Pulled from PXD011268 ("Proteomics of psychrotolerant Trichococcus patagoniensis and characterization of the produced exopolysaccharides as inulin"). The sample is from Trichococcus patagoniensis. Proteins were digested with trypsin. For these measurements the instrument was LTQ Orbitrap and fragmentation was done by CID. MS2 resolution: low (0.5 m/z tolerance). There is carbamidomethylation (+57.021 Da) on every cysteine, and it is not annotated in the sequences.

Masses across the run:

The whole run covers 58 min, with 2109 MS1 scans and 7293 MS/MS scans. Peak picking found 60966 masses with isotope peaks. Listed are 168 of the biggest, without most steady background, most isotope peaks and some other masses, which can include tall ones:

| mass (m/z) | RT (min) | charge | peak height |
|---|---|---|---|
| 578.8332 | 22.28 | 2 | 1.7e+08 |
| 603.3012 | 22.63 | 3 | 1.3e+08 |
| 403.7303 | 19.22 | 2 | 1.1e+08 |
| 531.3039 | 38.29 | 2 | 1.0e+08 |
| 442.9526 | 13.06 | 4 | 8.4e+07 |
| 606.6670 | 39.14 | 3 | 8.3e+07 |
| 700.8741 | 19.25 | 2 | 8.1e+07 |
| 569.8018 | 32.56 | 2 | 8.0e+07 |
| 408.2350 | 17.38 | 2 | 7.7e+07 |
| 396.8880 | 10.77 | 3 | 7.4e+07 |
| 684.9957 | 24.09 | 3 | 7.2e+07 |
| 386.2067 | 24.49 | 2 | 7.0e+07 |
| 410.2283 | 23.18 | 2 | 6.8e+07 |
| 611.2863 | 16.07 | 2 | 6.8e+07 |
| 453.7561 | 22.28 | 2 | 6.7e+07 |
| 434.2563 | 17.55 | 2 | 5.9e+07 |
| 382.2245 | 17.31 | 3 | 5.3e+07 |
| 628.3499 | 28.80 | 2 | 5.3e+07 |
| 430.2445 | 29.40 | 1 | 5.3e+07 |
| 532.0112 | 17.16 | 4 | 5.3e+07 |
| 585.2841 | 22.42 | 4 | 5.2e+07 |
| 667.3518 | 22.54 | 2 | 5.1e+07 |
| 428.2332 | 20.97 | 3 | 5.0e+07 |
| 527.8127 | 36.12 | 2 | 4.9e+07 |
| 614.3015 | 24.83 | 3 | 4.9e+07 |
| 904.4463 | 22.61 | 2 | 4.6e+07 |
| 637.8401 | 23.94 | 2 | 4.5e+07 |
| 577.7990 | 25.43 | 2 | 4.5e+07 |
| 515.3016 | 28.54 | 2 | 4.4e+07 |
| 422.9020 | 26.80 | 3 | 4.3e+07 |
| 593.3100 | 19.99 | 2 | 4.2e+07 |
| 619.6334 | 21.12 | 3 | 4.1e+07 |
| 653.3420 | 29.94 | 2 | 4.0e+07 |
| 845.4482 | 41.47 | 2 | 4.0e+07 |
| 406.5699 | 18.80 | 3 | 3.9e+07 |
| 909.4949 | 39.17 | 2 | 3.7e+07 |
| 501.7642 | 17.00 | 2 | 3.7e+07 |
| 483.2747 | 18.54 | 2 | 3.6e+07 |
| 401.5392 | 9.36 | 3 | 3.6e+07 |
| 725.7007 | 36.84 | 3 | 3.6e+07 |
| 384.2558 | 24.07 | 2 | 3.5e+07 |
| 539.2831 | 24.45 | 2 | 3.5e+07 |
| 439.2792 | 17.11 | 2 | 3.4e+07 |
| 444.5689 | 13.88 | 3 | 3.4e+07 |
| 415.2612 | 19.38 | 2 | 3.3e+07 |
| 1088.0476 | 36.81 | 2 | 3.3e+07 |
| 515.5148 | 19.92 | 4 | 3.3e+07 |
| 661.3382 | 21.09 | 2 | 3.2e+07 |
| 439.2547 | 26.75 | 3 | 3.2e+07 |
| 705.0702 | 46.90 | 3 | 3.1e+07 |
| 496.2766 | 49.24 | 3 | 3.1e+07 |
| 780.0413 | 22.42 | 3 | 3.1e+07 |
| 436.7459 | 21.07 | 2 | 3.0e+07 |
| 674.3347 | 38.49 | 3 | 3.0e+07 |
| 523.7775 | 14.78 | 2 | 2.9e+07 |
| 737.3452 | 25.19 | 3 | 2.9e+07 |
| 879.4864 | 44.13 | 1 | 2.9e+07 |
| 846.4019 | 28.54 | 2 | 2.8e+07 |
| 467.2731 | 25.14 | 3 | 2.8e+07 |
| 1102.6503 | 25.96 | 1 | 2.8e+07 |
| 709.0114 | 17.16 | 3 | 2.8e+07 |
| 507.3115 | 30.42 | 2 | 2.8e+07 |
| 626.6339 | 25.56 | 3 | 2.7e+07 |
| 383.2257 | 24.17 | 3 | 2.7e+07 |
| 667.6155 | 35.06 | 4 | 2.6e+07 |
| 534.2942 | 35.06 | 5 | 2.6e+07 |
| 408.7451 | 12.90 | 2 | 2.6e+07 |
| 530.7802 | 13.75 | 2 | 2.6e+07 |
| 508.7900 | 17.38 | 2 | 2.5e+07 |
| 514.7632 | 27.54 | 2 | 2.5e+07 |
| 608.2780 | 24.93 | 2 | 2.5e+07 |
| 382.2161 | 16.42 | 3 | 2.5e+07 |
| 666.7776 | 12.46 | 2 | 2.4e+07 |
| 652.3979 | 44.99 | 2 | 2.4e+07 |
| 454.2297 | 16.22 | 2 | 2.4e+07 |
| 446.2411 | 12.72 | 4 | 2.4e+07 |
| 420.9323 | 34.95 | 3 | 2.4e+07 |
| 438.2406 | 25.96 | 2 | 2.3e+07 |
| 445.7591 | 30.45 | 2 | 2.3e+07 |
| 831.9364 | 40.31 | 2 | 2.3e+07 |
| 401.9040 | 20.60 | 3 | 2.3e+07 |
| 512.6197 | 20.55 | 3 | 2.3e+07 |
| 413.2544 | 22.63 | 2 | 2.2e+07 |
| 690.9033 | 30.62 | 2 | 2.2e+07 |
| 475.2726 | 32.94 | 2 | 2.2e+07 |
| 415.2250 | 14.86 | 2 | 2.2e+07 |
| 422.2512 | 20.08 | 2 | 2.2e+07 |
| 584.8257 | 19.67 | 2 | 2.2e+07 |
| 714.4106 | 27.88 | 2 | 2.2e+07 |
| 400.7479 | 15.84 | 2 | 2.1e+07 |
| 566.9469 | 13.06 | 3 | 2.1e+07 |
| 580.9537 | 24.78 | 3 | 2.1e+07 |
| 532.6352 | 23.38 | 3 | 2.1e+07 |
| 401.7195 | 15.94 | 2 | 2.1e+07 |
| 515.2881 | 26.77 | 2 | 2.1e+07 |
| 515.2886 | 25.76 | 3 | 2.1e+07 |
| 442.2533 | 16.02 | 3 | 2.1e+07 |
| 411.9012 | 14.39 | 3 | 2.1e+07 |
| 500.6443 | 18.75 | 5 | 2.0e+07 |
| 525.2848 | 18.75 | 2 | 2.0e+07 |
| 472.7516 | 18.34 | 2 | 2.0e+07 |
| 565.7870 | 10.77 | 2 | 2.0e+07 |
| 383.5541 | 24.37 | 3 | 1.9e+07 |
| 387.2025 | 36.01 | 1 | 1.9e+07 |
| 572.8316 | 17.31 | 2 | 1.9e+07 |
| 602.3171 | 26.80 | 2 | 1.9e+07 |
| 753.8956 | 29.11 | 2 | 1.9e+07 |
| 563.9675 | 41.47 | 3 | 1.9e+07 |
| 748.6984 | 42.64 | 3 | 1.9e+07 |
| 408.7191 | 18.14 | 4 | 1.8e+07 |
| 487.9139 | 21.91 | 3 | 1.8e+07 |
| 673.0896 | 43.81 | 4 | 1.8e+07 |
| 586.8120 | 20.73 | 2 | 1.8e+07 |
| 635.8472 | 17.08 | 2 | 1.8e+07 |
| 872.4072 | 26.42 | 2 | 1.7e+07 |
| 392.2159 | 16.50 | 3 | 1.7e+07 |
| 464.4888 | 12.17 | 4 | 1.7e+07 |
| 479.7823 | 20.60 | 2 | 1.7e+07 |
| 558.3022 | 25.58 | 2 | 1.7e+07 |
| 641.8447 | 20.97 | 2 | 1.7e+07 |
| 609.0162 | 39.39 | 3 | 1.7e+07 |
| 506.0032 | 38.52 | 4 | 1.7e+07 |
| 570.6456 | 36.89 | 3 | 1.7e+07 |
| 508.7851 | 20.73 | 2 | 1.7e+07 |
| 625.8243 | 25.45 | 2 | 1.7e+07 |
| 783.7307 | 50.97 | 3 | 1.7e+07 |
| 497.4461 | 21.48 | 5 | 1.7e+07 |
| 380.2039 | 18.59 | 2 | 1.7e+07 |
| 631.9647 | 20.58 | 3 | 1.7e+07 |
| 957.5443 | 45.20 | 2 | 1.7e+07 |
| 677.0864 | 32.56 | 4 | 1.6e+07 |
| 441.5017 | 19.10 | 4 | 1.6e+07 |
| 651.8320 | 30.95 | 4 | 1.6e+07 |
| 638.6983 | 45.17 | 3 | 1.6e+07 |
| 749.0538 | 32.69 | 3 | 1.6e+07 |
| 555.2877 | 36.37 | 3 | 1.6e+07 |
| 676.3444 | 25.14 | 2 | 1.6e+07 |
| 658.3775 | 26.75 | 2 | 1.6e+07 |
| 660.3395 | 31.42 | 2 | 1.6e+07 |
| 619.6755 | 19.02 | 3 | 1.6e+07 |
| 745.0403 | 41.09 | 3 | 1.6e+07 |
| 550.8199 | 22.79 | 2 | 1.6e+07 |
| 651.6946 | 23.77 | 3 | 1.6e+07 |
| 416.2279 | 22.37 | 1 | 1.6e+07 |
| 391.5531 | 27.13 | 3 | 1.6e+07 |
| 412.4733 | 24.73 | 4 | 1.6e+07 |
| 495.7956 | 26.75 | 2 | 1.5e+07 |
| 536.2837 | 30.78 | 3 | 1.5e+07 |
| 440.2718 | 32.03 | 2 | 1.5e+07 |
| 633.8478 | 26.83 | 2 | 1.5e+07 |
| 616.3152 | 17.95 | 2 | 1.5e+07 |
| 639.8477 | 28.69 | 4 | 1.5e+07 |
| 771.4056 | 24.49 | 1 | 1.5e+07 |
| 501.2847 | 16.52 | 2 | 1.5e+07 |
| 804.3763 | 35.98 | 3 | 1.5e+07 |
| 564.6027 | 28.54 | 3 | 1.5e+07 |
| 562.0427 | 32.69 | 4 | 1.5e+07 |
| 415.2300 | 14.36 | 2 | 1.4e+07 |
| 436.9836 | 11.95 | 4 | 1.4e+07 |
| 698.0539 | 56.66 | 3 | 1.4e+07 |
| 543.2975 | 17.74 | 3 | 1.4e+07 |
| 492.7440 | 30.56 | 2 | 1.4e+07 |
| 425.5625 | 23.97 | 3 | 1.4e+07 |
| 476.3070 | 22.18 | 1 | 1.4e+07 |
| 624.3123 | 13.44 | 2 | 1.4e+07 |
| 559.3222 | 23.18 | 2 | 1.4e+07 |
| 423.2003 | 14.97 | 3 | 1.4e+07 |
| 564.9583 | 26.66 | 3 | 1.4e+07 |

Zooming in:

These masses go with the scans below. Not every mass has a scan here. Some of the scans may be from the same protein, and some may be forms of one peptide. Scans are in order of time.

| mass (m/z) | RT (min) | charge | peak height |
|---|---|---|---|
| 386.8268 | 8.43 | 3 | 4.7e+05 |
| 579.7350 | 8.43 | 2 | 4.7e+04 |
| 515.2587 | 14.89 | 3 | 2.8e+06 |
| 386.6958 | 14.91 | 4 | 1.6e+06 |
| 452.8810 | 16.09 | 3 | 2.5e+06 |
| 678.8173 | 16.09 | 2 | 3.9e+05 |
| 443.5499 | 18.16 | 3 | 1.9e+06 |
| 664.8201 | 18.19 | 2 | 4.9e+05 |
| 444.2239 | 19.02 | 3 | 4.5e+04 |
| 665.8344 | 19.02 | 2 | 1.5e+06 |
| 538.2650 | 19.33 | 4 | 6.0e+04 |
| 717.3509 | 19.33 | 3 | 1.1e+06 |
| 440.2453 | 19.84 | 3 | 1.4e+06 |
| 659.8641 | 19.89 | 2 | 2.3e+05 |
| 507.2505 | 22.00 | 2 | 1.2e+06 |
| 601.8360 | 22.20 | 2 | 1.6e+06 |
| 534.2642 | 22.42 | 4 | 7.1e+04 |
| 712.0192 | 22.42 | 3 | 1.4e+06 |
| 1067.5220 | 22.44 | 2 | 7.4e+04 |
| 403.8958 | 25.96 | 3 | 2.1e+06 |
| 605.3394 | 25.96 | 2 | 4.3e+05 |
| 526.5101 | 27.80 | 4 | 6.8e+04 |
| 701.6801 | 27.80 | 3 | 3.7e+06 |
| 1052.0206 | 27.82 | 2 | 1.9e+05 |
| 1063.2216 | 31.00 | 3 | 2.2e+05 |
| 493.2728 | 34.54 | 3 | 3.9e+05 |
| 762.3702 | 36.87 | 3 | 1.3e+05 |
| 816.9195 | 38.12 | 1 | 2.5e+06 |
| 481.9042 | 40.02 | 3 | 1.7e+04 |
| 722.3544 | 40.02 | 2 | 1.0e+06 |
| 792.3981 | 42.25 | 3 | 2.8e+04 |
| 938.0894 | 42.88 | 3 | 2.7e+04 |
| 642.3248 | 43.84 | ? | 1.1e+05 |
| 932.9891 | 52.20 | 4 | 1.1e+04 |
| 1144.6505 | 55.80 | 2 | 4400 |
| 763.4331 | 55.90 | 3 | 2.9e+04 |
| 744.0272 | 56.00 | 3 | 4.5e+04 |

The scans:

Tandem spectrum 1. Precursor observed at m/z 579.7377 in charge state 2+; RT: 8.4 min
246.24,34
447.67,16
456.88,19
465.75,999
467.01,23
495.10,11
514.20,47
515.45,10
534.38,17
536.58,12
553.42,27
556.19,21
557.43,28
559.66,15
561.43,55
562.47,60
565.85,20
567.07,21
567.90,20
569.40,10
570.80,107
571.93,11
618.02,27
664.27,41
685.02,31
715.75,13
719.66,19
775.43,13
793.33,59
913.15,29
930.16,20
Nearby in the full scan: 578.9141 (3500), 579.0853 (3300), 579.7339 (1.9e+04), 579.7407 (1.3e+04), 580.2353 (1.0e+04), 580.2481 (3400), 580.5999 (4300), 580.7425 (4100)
Peak identities:
m/z 465.75: y7²⁺
m/z 570.80: precursor-H2O²⁺
m/z 793.33: y6
m/z 514.20: y8²⁺
m/z 664.27: y5
m/z 246.24: y2
ID: MPHECEEAR [99%]

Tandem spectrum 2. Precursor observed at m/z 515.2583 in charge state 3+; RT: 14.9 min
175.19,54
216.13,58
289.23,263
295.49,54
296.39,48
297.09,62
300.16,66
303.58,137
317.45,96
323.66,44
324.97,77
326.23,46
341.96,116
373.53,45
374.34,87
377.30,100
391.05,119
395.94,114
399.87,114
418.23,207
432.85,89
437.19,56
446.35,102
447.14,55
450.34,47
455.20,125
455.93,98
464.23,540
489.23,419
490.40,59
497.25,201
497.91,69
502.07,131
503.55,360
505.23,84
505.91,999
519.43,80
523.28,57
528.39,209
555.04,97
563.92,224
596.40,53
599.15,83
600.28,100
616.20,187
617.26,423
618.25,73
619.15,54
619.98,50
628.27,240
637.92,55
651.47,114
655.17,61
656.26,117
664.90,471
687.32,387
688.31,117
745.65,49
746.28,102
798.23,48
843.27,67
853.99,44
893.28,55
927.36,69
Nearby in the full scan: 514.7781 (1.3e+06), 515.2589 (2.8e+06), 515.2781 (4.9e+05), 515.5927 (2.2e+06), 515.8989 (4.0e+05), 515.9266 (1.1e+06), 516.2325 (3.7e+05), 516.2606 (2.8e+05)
Peak identities:
m/z 464.23: b8²⁺
m/z 664.90: y11²⁺
m/z 617.26: y5
m/z 489.23: y4
m/z 289.23: y2
m/z 628.27: b11²⁺
m/z 563.92: b10²⁺
m/z 528.39: b9²⁺
m/z 418.23: y3
m/z 455.20: b8-H2O²⁺
m/z 651.47: b6
m/z 399.87: b7²⁺
m/z 746.28: y6
m/z 600.28: y5-NH3
m/z 505.23: b5-H2O
m/z 519.43: b9-H2O²⁺
m/z 618.25: y5 iso1
m/z 927.36: b8
m/z 490.40: y4 iso1
m/z 216.13: b2
m/z 523.28: b5
m/z 893.28: y7
m/z 175.19: y1
m/z 596.40: y10²⁺
m/z 326.23: b6²⁺
ID: SKHGLQFEQAENR [99%]

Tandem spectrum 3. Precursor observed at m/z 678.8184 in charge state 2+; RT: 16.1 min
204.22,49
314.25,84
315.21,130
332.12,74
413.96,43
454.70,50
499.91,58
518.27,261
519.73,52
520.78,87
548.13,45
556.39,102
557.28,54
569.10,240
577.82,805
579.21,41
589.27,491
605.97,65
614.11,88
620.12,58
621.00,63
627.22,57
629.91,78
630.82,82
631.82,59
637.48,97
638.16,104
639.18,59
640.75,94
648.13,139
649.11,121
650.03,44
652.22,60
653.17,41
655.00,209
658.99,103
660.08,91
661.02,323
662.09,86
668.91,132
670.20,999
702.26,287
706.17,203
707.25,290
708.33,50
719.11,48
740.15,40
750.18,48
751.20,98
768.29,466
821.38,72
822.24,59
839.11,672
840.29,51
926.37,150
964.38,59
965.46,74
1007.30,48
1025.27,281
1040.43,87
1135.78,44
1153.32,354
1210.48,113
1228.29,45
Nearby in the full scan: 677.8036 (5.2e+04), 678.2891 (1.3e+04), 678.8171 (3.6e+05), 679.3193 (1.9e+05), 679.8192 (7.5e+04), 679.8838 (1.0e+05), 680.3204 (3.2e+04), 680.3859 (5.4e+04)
Peak identities:
m/z 577.82: y10²⁺
m/z 839.11: b8 or y7
m/z 589.27: y5
m/z 768.29: b7
m/z 1153.32: b10
m/z 702.26: y6
m/z 1025.27: b9
m/z 518.27: y4
m/z 655.00: b6
m/z 926.37: y8
m/z 1210.48: b11
m/z 638.16: b6-NH3
m/z 751.20: b7-NH3
m/z 520.78: y9²⁺
m/z 1040.43: y9
m/z 332.12: y3
m/z 627.22: a6
m/z 204.22: y2
m/z 750.18: b7-H2O
m/z 1007.30: b9-H2O
m/z 413.96: b4-NH3
m/z 740.15: a7
ID: SDNNSHIAWQGK [99%]

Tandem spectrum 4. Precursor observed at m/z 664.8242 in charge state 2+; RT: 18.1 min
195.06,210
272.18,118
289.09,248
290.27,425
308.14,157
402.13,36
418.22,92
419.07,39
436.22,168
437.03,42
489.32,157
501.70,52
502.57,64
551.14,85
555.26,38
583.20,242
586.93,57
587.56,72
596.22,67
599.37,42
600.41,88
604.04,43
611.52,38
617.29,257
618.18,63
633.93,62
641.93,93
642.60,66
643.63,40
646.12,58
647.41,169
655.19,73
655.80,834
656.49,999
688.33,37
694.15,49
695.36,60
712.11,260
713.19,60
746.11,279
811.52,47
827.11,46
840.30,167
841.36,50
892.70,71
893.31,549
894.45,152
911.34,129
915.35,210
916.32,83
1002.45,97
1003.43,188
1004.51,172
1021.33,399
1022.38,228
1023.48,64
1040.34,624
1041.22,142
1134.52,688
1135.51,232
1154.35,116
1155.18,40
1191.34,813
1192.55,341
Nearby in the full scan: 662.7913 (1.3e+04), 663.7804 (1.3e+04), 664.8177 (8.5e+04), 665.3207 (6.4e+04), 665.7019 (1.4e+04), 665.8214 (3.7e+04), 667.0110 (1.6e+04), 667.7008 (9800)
Relative to scan 2, the neutral mass is about 215.12 Da lighter. Shared peaks include that scan's y2, y4, y5, y6, y7 and y10²⁺. Moved by the same mass: that scan's b5 to 308.14 (b3 here), b6 to 436.22 (b4 here), b8 to 712.11 (b6 here).
Peak identities:
m/z 655.80: precursor-H2O²⁺
m/z 1191.34: y10
m/z 1134.52: y9
m/z 1040.34: b9
m/z 893.31: y7
m/z 290.27: b3-H2O
m/z 1021.33: y8
m/z 746.11: y6
m/z 712.11: b6
m/z 617.29: y5
m/z 289.09: y2
m/z 583.20: b5
m/z 1135.51: y9 iso1
m/z 195.06: b2
m/z 1003.43: y8-H2O
m/z 436.22: b4
m/z 840.30: b7
m/z 489.32: y4
m/z 308.14: b3
m/z 894.45: y7 iso1
m/z 1041.22: b9 iso1
m/z 911.34: b8
m/z 272.18: y2-NH3
m/z 1154.35: b10
m/z 418.22: y3 or b4-H2O
m/z 596.22: y10²⁺
m/z 618.18: y5 iso1
m/z 713.19: b6 iso1
m/z 695.36: b6-NH3
m/z 841.36: b7 iso1
m/z 694.15: b6-H2O
m/z 599.37: y5-H2O
m/z 437.03: b4 iso1
m/z 1155.18: b10 iso1
m/z 555.26: a5
ID: HGLQFEQAENR [99%]

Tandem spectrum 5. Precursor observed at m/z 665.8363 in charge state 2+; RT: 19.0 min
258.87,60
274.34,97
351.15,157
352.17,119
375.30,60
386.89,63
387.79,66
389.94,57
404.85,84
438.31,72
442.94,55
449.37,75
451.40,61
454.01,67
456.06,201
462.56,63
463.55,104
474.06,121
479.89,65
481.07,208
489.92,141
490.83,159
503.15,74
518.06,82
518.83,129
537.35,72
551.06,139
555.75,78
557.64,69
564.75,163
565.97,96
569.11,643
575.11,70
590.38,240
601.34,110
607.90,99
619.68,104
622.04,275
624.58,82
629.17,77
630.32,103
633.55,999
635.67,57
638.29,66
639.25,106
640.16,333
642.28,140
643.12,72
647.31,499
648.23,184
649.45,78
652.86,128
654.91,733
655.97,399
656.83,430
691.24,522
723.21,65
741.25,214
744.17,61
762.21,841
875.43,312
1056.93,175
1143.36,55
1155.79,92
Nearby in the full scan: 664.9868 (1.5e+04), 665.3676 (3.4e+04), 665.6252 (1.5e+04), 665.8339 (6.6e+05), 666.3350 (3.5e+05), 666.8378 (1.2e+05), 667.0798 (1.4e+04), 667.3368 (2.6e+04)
Peak identities:
m/z 762.21: y7
m/z 569.11: b6
m/z 691.24: y6
m/z 656.83: precursor-H2O²⁺
m/z 640.16: b7
m/z 875.43: y8
m/z 741.25: b8
m/z 456.06: b5
m/z 564.75: y11²⁺
m/z 551.06: b6-H2O
m/z 555.75: y11-H2O²⁺
m/z 503.15: y4
m/z 723.21: b8-H2O
m/z 744.17: y7-H2O
ID: DSGPVLATSNDVR [99%]

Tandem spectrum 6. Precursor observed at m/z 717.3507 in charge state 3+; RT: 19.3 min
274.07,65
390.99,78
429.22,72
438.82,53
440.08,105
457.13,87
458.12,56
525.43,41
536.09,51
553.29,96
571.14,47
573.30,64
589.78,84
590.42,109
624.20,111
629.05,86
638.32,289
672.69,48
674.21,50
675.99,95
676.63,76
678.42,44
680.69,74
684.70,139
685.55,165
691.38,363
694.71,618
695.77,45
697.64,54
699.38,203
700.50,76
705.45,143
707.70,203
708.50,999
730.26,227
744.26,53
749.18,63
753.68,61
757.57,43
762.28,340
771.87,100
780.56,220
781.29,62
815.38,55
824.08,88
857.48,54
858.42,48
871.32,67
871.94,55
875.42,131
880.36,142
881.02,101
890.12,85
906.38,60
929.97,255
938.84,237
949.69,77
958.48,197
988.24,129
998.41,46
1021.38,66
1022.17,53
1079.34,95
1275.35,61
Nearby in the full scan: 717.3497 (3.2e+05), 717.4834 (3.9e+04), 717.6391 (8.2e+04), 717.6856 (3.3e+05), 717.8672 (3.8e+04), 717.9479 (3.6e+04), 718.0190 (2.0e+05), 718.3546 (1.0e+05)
Compared with scan 5, the neutral mass is about 819.37 Da heavier. The peaks in common include that scan's y6, y7 and y8.
Peak identities:
m/z 694.71: b14²⁺
m/z 691.38: y6
m/z 762.28: y7
m/z 638.32: b13²⁺
m/z 929.97: y18²⁺ or b19-H2O²⁺
m/z 938.84: b19²⁺
m/z 730.26: y14²⁺ or b15²⁺
m/z 958.48: y19²⁺
m/z 880.36: y17²⁺
m/z 875.42: y8
m/z 590.42: y5
m/z 771.87: b16-H2O²⁺
m/z 1079.34: b11
m/z 390.99: b4
m/z 573.30: y5-NH3
m/z 857.48: y8-H2O
ID: SM(+15.99)GVTAEKDSGPVLATSNDVR [99%]

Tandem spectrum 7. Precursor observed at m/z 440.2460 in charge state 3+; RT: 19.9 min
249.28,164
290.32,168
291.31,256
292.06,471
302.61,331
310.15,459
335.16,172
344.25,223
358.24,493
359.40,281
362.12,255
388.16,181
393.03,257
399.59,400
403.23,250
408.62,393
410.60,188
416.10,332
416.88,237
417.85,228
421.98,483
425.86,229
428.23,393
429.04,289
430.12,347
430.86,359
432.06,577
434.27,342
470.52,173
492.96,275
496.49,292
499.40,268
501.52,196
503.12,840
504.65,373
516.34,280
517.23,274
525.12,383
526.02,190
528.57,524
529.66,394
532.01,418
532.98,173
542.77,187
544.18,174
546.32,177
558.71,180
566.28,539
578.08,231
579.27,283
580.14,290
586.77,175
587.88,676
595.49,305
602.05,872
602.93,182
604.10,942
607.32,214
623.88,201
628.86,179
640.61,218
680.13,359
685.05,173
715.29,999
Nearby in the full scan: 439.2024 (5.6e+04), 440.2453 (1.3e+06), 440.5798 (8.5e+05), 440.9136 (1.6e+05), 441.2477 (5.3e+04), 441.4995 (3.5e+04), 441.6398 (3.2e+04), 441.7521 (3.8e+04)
Peak identities:
m/z 715.29: b7
m/z 604.10: y6
m/z 503.12: y5
m/z 587.88: y11²⁺
m/z 432.06: y4
m/z 358.24: b7²⁺
m/z 408.62: b8²⁺
m/z 434.27: precursor-H2O³⁺
m/z 302.61: y6²⁺
m/z 501.52: b10²⁺
m/z 586.77: b12²⁺
m/z 544.18: y10²⁺
ID: SGSKIEITADVAK [99%]

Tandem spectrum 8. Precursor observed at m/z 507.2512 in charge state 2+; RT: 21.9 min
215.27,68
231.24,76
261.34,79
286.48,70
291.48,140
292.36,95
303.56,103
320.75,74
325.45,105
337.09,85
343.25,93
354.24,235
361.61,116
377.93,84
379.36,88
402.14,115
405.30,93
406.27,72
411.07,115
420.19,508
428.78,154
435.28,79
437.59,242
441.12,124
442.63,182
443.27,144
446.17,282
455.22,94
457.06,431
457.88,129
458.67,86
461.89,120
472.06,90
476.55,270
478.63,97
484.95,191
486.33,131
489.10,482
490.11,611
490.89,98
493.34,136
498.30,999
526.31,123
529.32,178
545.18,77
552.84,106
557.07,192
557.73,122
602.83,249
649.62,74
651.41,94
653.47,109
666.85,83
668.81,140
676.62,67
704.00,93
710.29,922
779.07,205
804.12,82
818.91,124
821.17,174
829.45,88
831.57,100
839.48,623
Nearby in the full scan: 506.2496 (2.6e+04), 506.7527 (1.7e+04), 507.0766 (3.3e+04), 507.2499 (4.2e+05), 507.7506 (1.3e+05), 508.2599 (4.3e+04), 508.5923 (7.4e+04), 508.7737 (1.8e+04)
Peak identities:
m/z 498.30: precursor-H2O²⁺
m/z 710.29: y6
m/z 839.48: y7
m/z 420.19: y7²⁺
m/z 457.06: y3
m/z 557.07: b6
m/z 457.88: y3 iso1
ID: SSEGPVFYK [80%]

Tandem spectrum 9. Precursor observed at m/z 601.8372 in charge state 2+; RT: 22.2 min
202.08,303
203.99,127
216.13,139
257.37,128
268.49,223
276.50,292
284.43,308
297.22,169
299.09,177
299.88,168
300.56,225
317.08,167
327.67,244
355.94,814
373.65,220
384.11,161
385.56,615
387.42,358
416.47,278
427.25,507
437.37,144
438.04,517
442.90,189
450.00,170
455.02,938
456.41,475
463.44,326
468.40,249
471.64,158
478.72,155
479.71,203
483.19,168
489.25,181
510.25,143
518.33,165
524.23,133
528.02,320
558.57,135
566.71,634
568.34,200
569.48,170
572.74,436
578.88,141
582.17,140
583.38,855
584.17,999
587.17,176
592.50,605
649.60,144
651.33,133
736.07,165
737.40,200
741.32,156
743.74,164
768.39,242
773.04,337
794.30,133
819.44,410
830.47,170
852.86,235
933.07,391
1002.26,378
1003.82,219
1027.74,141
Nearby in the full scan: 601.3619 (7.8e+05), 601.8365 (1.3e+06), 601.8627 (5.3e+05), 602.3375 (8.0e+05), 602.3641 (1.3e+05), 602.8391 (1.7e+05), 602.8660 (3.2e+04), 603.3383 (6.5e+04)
Peak identities: nothing assigned
ID: unknown

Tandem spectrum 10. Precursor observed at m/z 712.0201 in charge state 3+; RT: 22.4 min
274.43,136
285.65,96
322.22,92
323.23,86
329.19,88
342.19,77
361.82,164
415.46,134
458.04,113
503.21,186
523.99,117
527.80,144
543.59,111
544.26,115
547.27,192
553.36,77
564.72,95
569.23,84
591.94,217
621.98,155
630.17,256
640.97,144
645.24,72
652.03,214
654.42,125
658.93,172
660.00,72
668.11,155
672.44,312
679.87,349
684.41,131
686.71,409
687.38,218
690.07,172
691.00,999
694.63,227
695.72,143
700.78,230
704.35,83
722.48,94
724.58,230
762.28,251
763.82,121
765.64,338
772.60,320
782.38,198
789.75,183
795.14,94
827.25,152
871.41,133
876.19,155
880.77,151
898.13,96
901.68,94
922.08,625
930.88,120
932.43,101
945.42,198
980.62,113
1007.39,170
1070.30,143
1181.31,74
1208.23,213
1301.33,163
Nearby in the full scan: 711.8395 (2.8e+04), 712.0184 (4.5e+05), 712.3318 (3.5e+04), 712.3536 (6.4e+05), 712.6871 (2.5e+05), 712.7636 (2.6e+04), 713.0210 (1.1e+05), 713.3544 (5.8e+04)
Relative to scan 6, this peptide measures about 15.99 Da lighter. Recurring here: that scan's y6, y7 and y17²⁺. Moved by the same mass, divided by the ion's charge: scan 6's b13²⁺ to 630.17, b14²⁺ to 686.71, b19²⁺ to 930.88.
Peak identities:
m/z 691.00: y6
m/z 922.08: b19-H2O²⁺
m/z 686.71: b14²⁺
m/z 772.60: b16²⁺
m/z 630.17: b13²⁺
m/z 762.28: y7
m/z 547.27: b6
m/z 503.21: y4
m/z 880.77: y17²⁺
m/z 763.82: b16-H2O²⁺
m/z 930.88: b19²⁺
m/z 980.62: b20²⁺
m/z 564.72: y11²⁺
m/z 722.48: b15²⁺
ID: SMGVTAEKDSGPVLATSNDVR [99%]

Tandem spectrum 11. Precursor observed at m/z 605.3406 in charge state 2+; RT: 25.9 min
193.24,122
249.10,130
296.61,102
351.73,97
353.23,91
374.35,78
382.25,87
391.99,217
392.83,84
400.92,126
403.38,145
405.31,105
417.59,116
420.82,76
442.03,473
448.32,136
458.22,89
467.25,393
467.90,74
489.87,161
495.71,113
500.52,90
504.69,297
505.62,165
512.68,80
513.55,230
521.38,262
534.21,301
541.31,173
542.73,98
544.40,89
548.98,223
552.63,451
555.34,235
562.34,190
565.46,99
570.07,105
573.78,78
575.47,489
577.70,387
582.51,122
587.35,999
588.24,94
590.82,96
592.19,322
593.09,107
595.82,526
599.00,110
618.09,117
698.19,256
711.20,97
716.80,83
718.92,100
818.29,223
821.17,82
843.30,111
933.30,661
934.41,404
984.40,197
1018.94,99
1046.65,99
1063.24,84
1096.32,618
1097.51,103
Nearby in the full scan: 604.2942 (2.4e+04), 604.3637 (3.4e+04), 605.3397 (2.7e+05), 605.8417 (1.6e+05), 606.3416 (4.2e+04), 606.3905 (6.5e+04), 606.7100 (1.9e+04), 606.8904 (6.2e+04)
Peak identities:
m/z 933.30: y8
m/z 1096.32: y9
m/z 467.25: y8²⁺
m/z 592.19: y5
m/z 818.29: y7
m/z 391.99: b3
m/z 618.09: b5
m/z 593.09: y5 iso1
m/z 1097.51: y9 iso1
m/z 296.61: y5²⁺
m/z 353.23: y6²⁺
m/z 467.90: b8²⁺
ID: IYDLLTSKEK [99%]

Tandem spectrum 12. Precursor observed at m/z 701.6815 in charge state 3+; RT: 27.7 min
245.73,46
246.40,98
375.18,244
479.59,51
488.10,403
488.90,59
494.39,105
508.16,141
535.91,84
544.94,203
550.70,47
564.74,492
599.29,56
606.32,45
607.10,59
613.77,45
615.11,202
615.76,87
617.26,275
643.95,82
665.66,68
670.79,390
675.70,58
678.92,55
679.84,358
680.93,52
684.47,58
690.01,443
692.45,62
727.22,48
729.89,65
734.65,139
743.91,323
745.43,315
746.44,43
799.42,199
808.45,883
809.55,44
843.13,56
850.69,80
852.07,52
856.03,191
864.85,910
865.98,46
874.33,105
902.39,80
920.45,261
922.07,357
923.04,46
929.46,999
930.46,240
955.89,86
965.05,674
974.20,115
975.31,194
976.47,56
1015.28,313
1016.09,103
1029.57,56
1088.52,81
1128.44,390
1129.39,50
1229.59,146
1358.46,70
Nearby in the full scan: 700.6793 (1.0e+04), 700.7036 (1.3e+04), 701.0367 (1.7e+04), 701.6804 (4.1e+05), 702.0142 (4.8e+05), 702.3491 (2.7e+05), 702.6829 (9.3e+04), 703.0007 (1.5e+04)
Peak identities:
m/z 929.46: b16²⁺
m/z 864.85: b15²⁺
m/z 808.45: y13²⁺ or b14²⁺
m/z 965.05: b17²⁺
m/z 564.74: b10²⁺
m/z 488.10: y4 or b5
m/z 1128.44: b10
m/z 670.79: b12-H2O²⁺
m/z 679.84: b12²⁺
m/z 743.91: y12²⁺ or b13²⁺
m/z 745.43: y6
m/z 1015.28: b9
m/z 617.26: y5 or b6
m/z 920.45: b16-H2O²⁺
m/z 375.18: y3
m/z 544.94: y9²⁺
m/z 615.11: b11²⁺
m/z 799.42: b14-H2O²⁺ or y13-H2O²⁺
m/z 975.31: y8
m/z 856.03: b15-H2O²⁺
m/z 1229.59: b11
m/z 508.16: b9²⁺
m/z 974.20: y16²⁺
m/z 874.33: y7
m/z 1016.09: b9 iso1
m/z 955.89: b17-H2O²⁺
m/z 535.91: y9-H2O²⁺
m/z 1088.52: y9
m/z 902.39: b8
m/z 1358.46: b12
m/z 665.66: y11²⁺
m/z 976.47: y8 iso1
m/z 852.07: y14²⁺
m/z 1129.39: b10 iso1
m/z 727.22: y6-H2O
m/z 606.32: b11-H2O²⁺
m/z 746.44: y6 iso1
ID: GVDESEREILTEQEIEAR [99%]

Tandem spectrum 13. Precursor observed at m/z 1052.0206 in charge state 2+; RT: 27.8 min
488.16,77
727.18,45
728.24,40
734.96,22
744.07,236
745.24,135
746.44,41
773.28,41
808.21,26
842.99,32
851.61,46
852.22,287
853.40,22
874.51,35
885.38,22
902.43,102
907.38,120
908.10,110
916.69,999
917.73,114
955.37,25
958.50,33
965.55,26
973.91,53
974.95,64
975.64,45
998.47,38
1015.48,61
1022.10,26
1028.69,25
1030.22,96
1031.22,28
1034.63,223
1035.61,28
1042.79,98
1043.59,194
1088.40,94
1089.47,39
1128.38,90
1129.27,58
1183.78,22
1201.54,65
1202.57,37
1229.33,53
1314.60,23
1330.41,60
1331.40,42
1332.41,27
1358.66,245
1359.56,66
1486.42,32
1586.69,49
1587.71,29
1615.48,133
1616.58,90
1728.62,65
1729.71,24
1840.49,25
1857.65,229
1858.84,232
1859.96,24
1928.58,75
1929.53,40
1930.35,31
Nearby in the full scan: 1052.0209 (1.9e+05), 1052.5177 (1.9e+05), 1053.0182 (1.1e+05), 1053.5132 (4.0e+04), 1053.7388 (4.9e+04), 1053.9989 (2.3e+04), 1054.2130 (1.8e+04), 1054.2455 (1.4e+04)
The same neutral mass as scan 12, at another charge and at about the same time. The peaks in common include scan 12's b8, b9, b10, b11, b12, y9, y14²⁺ and y16²⁺.
Peak identities:
m/z 916.69: y15²⁺
m/z 852.22: y14²⁺
m/z 1358.66: b12
m/z 744.07: y12²⁺ or b13²⁺
m/z 1858.84: b16 iso1
m/z 1857.65: b16
m/z 1615.48: b14 or y13
m/z 907.38: y15-H2O²⁺
m/z 902.43: b8
m/z 1042.79: precursor-H2O²⁺
m/z 1088.40: y9
m/z 1128.38: b10
m/z 1359.56: b12 iso1
m/z 1728.62: b15
m/z 1015.48: b9
m/z 1129.27: b10 iso1
m/z 1229.33: b11
m/z 973.91: y16²⁺
m/z 727.18: y6-H2O
m/z 773.28: b7
m/z 1089.47: y9 iso1
m/z 998.47: b9-NH3
m/z 1486.42: b13
m/z 1729.71: b15 iso1
m/z 885.38: b8-NH3
ID: GVDESEREILTEQEIEAR [99%]

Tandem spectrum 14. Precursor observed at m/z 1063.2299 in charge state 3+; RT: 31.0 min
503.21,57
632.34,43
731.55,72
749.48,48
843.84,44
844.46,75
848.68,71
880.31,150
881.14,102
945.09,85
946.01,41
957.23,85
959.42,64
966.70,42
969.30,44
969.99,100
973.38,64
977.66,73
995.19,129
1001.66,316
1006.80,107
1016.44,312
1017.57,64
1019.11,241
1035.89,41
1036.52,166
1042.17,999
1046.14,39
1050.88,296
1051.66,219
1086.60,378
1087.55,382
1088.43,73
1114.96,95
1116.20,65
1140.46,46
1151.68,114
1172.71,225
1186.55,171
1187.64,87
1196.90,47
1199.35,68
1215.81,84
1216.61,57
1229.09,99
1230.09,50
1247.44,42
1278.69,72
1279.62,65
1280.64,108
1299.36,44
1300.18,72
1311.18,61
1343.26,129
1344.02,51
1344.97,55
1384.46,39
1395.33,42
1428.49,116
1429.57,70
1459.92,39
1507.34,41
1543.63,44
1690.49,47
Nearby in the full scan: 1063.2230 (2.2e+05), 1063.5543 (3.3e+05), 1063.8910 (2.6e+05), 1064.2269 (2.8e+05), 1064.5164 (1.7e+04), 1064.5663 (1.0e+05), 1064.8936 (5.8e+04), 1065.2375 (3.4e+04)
Peak identities: nothing assigned
ID: unidentified

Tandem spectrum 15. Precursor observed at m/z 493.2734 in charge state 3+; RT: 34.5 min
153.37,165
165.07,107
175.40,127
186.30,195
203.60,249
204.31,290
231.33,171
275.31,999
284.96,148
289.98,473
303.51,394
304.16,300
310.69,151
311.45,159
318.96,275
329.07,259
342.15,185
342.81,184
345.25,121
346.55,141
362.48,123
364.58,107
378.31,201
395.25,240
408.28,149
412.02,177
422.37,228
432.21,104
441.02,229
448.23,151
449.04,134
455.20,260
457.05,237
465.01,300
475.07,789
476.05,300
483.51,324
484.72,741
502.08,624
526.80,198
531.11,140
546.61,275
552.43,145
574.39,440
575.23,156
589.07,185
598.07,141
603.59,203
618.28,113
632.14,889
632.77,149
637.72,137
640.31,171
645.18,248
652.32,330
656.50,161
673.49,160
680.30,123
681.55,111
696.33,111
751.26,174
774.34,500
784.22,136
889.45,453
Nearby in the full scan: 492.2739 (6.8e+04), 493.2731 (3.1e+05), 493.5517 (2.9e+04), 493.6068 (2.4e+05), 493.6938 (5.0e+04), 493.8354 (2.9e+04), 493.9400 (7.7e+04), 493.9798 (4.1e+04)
Peak identities: nothing assigned
ID: no confident match

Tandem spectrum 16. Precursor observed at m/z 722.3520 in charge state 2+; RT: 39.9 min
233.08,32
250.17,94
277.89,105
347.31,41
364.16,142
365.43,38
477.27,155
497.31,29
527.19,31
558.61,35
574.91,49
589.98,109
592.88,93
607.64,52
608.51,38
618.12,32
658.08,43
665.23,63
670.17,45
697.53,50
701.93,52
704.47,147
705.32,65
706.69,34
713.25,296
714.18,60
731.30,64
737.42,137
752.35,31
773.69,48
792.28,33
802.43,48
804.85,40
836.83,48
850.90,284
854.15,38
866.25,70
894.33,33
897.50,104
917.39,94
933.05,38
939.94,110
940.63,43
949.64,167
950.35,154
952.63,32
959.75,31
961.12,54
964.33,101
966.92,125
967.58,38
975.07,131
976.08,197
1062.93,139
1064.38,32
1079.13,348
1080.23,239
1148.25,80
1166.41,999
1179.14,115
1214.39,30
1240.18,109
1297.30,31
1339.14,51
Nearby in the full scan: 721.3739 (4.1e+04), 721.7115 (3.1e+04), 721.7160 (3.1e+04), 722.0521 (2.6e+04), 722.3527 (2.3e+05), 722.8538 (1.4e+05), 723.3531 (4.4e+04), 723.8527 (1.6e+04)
Peak identities:
m/z 1166.41: y10
m/z 1079.13: y9
m/z 713.25: precursor-H2O²⁺
m/z 477.27: y4
m/z 950.35: b8-NH3
m/z 364.16: y3
m/z 737.42: y6
m/z 589.98: y5
m/z 1240.18: b10
m/z 277.89: b2
m/z 964.33: y8
m/z 592.88: b5
m/z 1148.25: y10-H2O
m/z 665.23: y11²⁺
m/z 854.15: b7
m/z 1297.30: b11
ID: NYSDINFLICGK [99%]

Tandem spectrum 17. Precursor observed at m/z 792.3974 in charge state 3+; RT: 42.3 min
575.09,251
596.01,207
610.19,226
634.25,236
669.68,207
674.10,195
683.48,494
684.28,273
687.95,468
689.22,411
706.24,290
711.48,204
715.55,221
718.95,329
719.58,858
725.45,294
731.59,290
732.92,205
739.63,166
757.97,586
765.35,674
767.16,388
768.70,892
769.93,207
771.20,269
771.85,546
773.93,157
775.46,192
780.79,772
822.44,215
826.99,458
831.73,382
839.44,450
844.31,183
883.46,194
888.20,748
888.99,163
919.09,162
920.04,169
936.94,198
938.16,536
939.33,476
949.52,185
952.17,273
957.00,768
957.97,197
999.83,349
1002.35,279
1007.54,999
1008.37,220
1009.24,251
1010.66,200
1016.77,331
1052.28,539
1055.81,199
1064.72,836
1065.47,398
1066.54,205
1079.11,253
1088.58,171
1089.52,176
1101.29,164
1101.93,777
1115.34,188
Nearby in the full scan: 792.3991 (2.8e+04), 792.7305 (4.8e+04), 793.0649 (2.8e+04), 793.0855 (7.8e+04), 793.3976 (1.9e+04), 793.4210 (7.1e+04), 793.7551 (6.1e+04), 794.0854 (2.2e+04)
Peak identities:
m/z 1007.54: b18²⁺
m/z 719.58: b13²⁺
m/z 1064.72: b19²⁺
m/z 957.00: b17²⁺
m/z 839.44: y7
m/z 575.09: b10²⁺
m/z 610.19: y5
m/z 883.46: b16²⁺
m/z 1115.34: b20²⁺
ID: VM(+15.99)IVGM(+15.99)EKEVFAAVDNFTNTK [99%]

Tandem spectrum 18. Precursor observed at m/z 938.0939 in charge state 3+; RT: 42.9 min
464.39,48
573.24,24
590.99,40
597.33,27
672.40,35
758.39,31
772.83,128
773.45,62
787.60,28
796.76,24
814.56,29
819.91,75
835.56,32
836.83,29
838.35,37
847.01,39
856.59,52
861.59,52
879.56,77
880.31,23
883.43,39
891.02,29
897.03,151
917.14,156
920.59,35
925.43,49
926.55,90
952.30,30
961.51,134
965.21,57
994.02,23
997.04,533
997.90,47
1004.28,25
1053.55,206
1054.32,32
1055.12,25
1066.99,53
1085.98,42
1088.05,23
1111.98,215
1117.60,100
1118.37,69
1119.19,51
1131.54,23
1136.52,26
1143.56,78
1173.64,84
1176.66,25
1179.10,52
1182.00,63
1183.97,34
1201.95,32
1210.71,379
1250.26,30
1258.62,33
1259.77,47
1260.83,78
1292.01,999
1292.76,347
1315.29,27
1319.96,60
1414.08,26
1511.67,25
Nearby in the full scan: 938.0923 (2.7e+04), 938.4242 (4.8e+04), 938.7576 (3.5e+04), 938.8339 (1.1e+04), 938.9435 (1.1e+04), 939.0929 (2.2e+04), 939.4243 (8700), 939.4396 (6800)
Peak identities:
m/z 1292.01: y22²⁺
m/z 997.04: y17²⁺
m/z 1210.71: y21²⁺ or b21²⁺
m/z 1053.55: y18²⁺
m/z 897.03: y15²⁺
m/z 961.51: y16²⁺
m/z 772.83: y13²⁺
m/z 1117.60: b19²⁺
m/z 879.56: b15²⁺
m/z 1182.00: y20²⁺
m/z 1066.99: b18²⁺
m/z 464.39: y4
ID: TQYGQEIAETFGM(+15.99)REM(+15.99)EVTDAAFR [99%]

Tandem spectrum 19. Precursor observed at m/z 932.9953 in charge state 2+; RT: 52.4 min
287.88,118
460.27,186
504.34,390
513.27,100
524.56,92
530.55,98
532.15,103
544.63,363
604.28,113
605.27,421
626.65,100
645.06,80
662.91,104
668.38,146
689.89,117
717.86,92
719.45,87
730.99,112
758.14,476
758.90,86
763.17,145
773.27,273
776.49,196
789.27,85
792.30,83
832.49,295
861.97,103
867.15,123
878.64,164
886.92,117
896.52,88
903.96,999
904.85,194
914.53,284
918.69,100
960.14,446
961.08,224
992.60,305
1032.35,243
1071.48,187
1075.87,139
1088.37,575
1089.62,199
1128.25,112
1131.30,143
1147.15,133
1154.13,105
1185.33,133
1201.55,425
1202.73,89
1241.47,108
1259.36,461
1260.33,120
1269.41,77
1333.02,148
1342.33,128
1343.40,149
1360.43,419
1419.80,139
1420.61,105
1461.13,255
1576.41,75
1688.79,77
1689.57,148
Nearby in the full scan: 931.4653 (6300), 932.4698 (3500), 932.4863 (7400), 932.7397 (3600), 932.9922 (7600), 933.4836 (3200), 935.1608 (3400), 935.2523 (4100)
Peak identities:
m/z 1088.37: y10
m/z 758.14: b7-H2O
m/z 1259.36: b12
m/z 960.14: y9
m/z 1201.55: y11
m/z 605.27: y5
m/z 1360.43: b13
m/z 504.34: y4
m/z 544.63: y10²⁺
m/z 832.49: y7 or y15²⁺
m/z 1032.35: b10
m/z 961.08: y9 iso1
m/z 776.49: b7
m/z 1071.48: y10-NH3
m/z 1419.80: y13
m/z 1260.33: b12 iso1
m/z 287.88: y2
m/z 1241.47: b12-H2O
m/z 1420.61: y13 iso1
m/z 532.15: b5
m/z 1202.73: y11 iso1
m/z 645.06: b6-H2O
m/z 1576.41: b15
ID: LSLMSMIQGANITTDLR as its M+1 isotope [99%]

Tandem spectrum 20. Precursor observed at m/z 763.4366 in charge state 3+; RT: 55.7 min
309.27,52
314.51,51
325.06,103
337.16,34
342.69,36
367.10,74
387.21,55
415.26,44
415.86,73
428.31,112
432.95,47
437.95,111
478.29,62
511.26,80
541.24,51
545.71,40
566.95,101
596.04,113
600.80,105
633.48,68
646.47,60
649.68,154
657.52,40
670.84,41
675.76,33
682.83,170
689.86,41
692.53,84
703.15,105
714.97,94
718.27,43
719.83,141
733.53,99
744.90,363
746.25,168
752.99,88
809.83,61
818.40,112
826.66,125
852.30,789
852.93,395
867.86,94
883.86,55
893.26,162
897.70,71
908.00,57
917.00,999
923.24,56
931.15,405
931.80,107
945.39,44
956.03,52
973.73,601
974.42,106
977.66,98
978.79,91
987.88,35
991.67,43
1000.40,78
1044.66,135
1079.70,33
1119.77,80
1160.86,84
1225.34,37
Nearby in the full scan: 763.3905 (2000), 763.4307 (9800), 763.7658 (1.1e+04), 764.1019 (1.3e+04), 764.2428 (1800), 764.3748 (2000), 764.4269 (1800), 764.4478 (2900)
Peak identities:
m/z 917.00: y17²⁺
m/z 852.30: y16²⁺
m/z 973.73: y18²⁺
m/z 649.68: y18³⁺
m/z 1044.66: y20²⁺
m/z 428.31: a5
m/z 325.06: b4-H2O
m/z 646.47: y12²⁺
m/z 689.86: y13²⁺
m/z 657.52: y6
ID: EAAALEPDLSSIHLALGNLLLK [98%]

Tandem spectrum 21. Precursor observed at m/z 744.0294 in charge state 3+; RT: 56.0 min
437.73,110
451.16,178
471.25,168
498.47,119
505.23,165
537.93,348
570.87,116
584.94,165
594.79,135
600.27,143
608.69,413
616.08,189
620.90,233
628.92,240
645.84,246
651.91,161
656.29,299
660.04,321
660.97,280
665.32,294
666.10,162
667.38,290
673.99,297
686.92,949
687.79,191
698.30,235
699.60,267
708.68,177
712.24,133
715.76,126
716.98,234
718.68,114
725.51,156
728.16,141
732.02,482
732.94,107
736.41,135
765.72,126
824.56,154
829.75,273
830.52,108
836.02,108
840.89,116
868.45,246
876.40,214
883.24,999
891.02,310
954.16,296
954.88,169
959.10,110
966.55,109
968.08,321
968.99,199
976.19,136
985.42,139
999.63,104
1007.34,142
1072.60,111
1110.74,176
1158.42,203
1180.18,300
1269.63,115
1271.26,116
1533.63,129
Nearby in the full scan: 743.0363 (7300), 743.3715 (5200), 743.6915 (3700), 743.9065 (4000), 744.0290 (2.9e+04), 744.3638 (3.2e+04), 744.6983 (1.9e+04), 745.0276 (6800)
Peak identities:
m/z 883.24: y7
m/z 732.02: b7
m/z 608.69: b12²⁺
m/z 673.99: b13²⁺
m/z 665.32: b13-H2O²⁺
m/z 1158.42: y10
m/z 451.16: y3
m/z 954.88: b18²⁺
m/z 1007.34: y18²⁺
m/z 1271.26: y11
m/z 959.10: b9
m/z 836.02: y15²⁺
m/z 732.94: b7 iso1
ID: ESVEDTAKVLGSMFDGIEFR [99%]

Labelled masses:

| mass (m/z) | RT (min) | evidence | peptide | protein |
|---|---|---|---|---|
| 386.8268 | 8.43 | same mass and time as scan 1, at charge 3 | MPHECEEAR | Glycosyltransferase involved in cell wall biosynthesis (A0A2T5IQ42) |
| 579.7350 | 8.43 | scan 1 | MPHECEEAR | Glycosyltransferase involved in cell wall biosynthesis (A0A2T5IQ42) |
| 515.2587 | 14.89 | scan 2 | SKHGLQFEQAENR | Ornithine carbamoyltransferase (A0A2T5IIQ2) |
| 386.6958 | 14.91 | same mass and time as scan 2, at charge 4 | SKHGLQFEQAENR | Ornithine carbamoyltransferase (A0A2T5IIQ2) |
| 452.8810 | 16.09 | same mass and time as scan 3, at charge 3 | SDNNSHIAWQGK | Glycosyltransferase involved in cell wall biosynthesis (A0A2T5IQ42) |
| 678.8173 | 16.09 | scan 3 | SDNNSHIAWQGK | Glycosyltransferase involved in cell wall biosynthesis (A0A2T5IQ42) |
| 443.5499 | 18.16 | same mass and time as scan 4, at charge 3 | HGLQFEQAENR | Ornithine carbamoyltransferase (A0A2T5IIQ2) |
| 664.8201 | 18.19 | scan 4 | HGLQFEQAENR | Ornithine carbamoyltransferase (A0A2T5IIQ2) |
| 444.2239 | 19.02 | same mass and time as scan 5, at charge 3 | DSGPVLATSNDVR | Exopolysaccharide biosynthesis polyprenyl glycosylphosphotransferase (A0A2T5IMJ7) |
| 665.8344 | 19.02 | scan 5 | DSGPVLATSNDVR | Exopolysaccharide biosynthesis polyprenyl glycosylphosphotransferase (A0A2T5IMJ7) |
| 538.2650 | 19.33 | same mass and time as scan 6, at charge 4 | SM(+15.99)GVTAEKDSGPVLATSNDVR | Exopolysaccharide biosynthesis polyprenyl glycosylphosphotransferase (A0A2T5IMJ7) |
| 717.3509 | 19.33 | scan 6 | SM(+15.99)GVTAEKDSGPVLATSNDVR | Exopolysaccharide biosynthesis polyprenyl glycosylphosphotransferase (A0A2T5IMJ7) |
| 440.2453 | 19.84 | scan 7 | SGSKIEITADVAK | Ornithine carbamoyltransferase (A0A2T5IIQ2) |
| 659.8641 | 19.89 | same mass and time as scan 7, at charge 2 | SGSKIEITADVAK | Ornithine carbamoyltransferase (A0A2T5IIQ2) |
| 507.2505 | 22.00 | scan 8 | SSEGPVFYK (uncertain) | Exopolysaccharide biosynthesis polyprenyl glycosylphosphotransferase (A0A2T5IMJ7), if the peptide is right |
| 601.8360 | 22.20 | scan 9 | unknown | - |
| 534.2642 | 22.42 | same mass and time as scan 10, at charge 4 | SMGVTAEKDSGPVLATSNDVR | Exopolysaccharide biosynthesis polyprenyl glycosylphosphotransferase (A0A2T5IMJ7) |
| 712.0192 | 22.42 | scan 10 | SMGVTAEKDSGPVLATSNDVR | Exopolysaccharide biosynthesis polyprenyl glycosylphosphotransferase (A0A2T5IMJ7) |
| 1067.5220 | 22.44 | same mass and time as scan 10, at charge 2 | SMGVTAEKDSGPVLATSNDVR | Exopolysaccharide biosynthesis polyprenyl glycosylphosphotransferase (A0A2T5IMJ7) |
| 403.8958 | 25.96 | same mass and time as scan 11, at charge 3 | IYDLLTSKEK | Exopolysaccharide biosynthesis polyprenyl glycosylphosphotransferase (A0A2T5IMJ7) |
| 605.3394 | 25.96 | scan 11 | IYDLLTSKEK | Exopolysaccharide biosynthesis polyprenyl glycosylphosphotransferase (A0A2T5IMJ7) |
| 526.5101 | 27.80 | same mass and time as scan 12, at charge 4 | GVDESEREILTEQEIEAR | Exopolysaccharide biosynthesis polyprenyl glycosylphosphotransferase (A0A2T5IMJ7) |
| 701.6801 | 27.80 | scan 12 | GVDESEREILTEQEIEAR | Exopolysaccharide biosynthesis polyprenyl glycosylphosphotransferase (A0A2T5IMJ7) |
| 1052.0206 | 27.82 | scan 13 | GVDESEREILTEQEIEAR | Exopolysaccharide biosynthesis polyprenyl glycosylphosphotransferase (A0A2T5IMJ7) |
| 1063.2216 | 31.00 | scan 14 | unknown | - |
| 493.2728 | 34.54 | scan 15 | unknown | - |
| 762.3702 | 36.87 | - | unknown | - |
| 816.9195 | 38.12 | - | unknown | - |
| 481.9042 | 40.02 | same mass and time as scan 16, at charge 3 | NYSDINFLICGK | Glycosyltransferase involved in cell wall biosynthesis (A0A2T5IQ42) |
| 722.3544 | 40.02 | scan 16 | NYSDINFLICGK | Glycosyltransferase involved in cell wall biosynthesis (A0A2T5IQ42) |
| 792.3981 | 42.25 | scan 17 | VM(+15.99)IVGM(+15.99)EKEVFAAVDNFTNTK | Exopolysaccharide biosynthesis polyprenyl glycosylphosphotransferase (A0A2T5IMJ7) |
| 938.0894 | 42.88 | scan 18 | TQYGQEIAETFGM(+15.99)REM(+15.99)EVTDAAFR | Ornithine carbamoyltransferase (A0A2T5IIQ2) |
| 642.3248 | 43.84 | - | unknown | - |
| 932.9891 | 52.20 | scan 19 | LSLMSMIQGANITTDLR as its M+1 isotope | Glycosyltransferase involved in cell wall biosynthesis (A0A2T5IQ42) |
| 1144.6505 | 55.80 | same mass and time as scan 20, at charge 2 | EAAALEPDLSSIHLALGNLLLK | Tetratricopeptide repeat protein (A0A2T5ILK3) |
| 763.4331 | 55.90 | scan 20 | EAAALEPDLSSIHLALGNLLLK | Tetratricopeptide repeat protein (A0A2T5ILK3) |
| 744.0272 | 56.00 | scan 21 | ESVEDTAKVLGSMFDGIEFR | Ornithine carbamoyltransferase (A0A2T5IIQ2) |

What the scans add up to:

- Scans 1, 3, 16 and 19: 4 peptides of Glycosyltransferase involved in cell wall biosynthesis (C8U37_10241, A0A2T5IQ42). These scans cover residues 91-99, 192-203, 211-227 and 314-325 of its 349 residues.
- Scans 2, 4, 7, 18 and 21: 5 peptides of Ornithine carbamoyltransferase (C8U37_11383, A0A2T5IIQ2). These scans cover residues 100-119, 219-231 and 292-328 of its 348 residues.
- Scans 5, 6, 10, 11, 12, 13 and 17: 5 peptides of Exopolysaccharide biosynthesis polyprenyl glycosylphosphotransferase (C8U37_106172, A0A2T5IMJ7). These scans cover residues 141-161, 203-212, 309-329 and 441-458 of its 464 residues. Scan 8 may belong here too.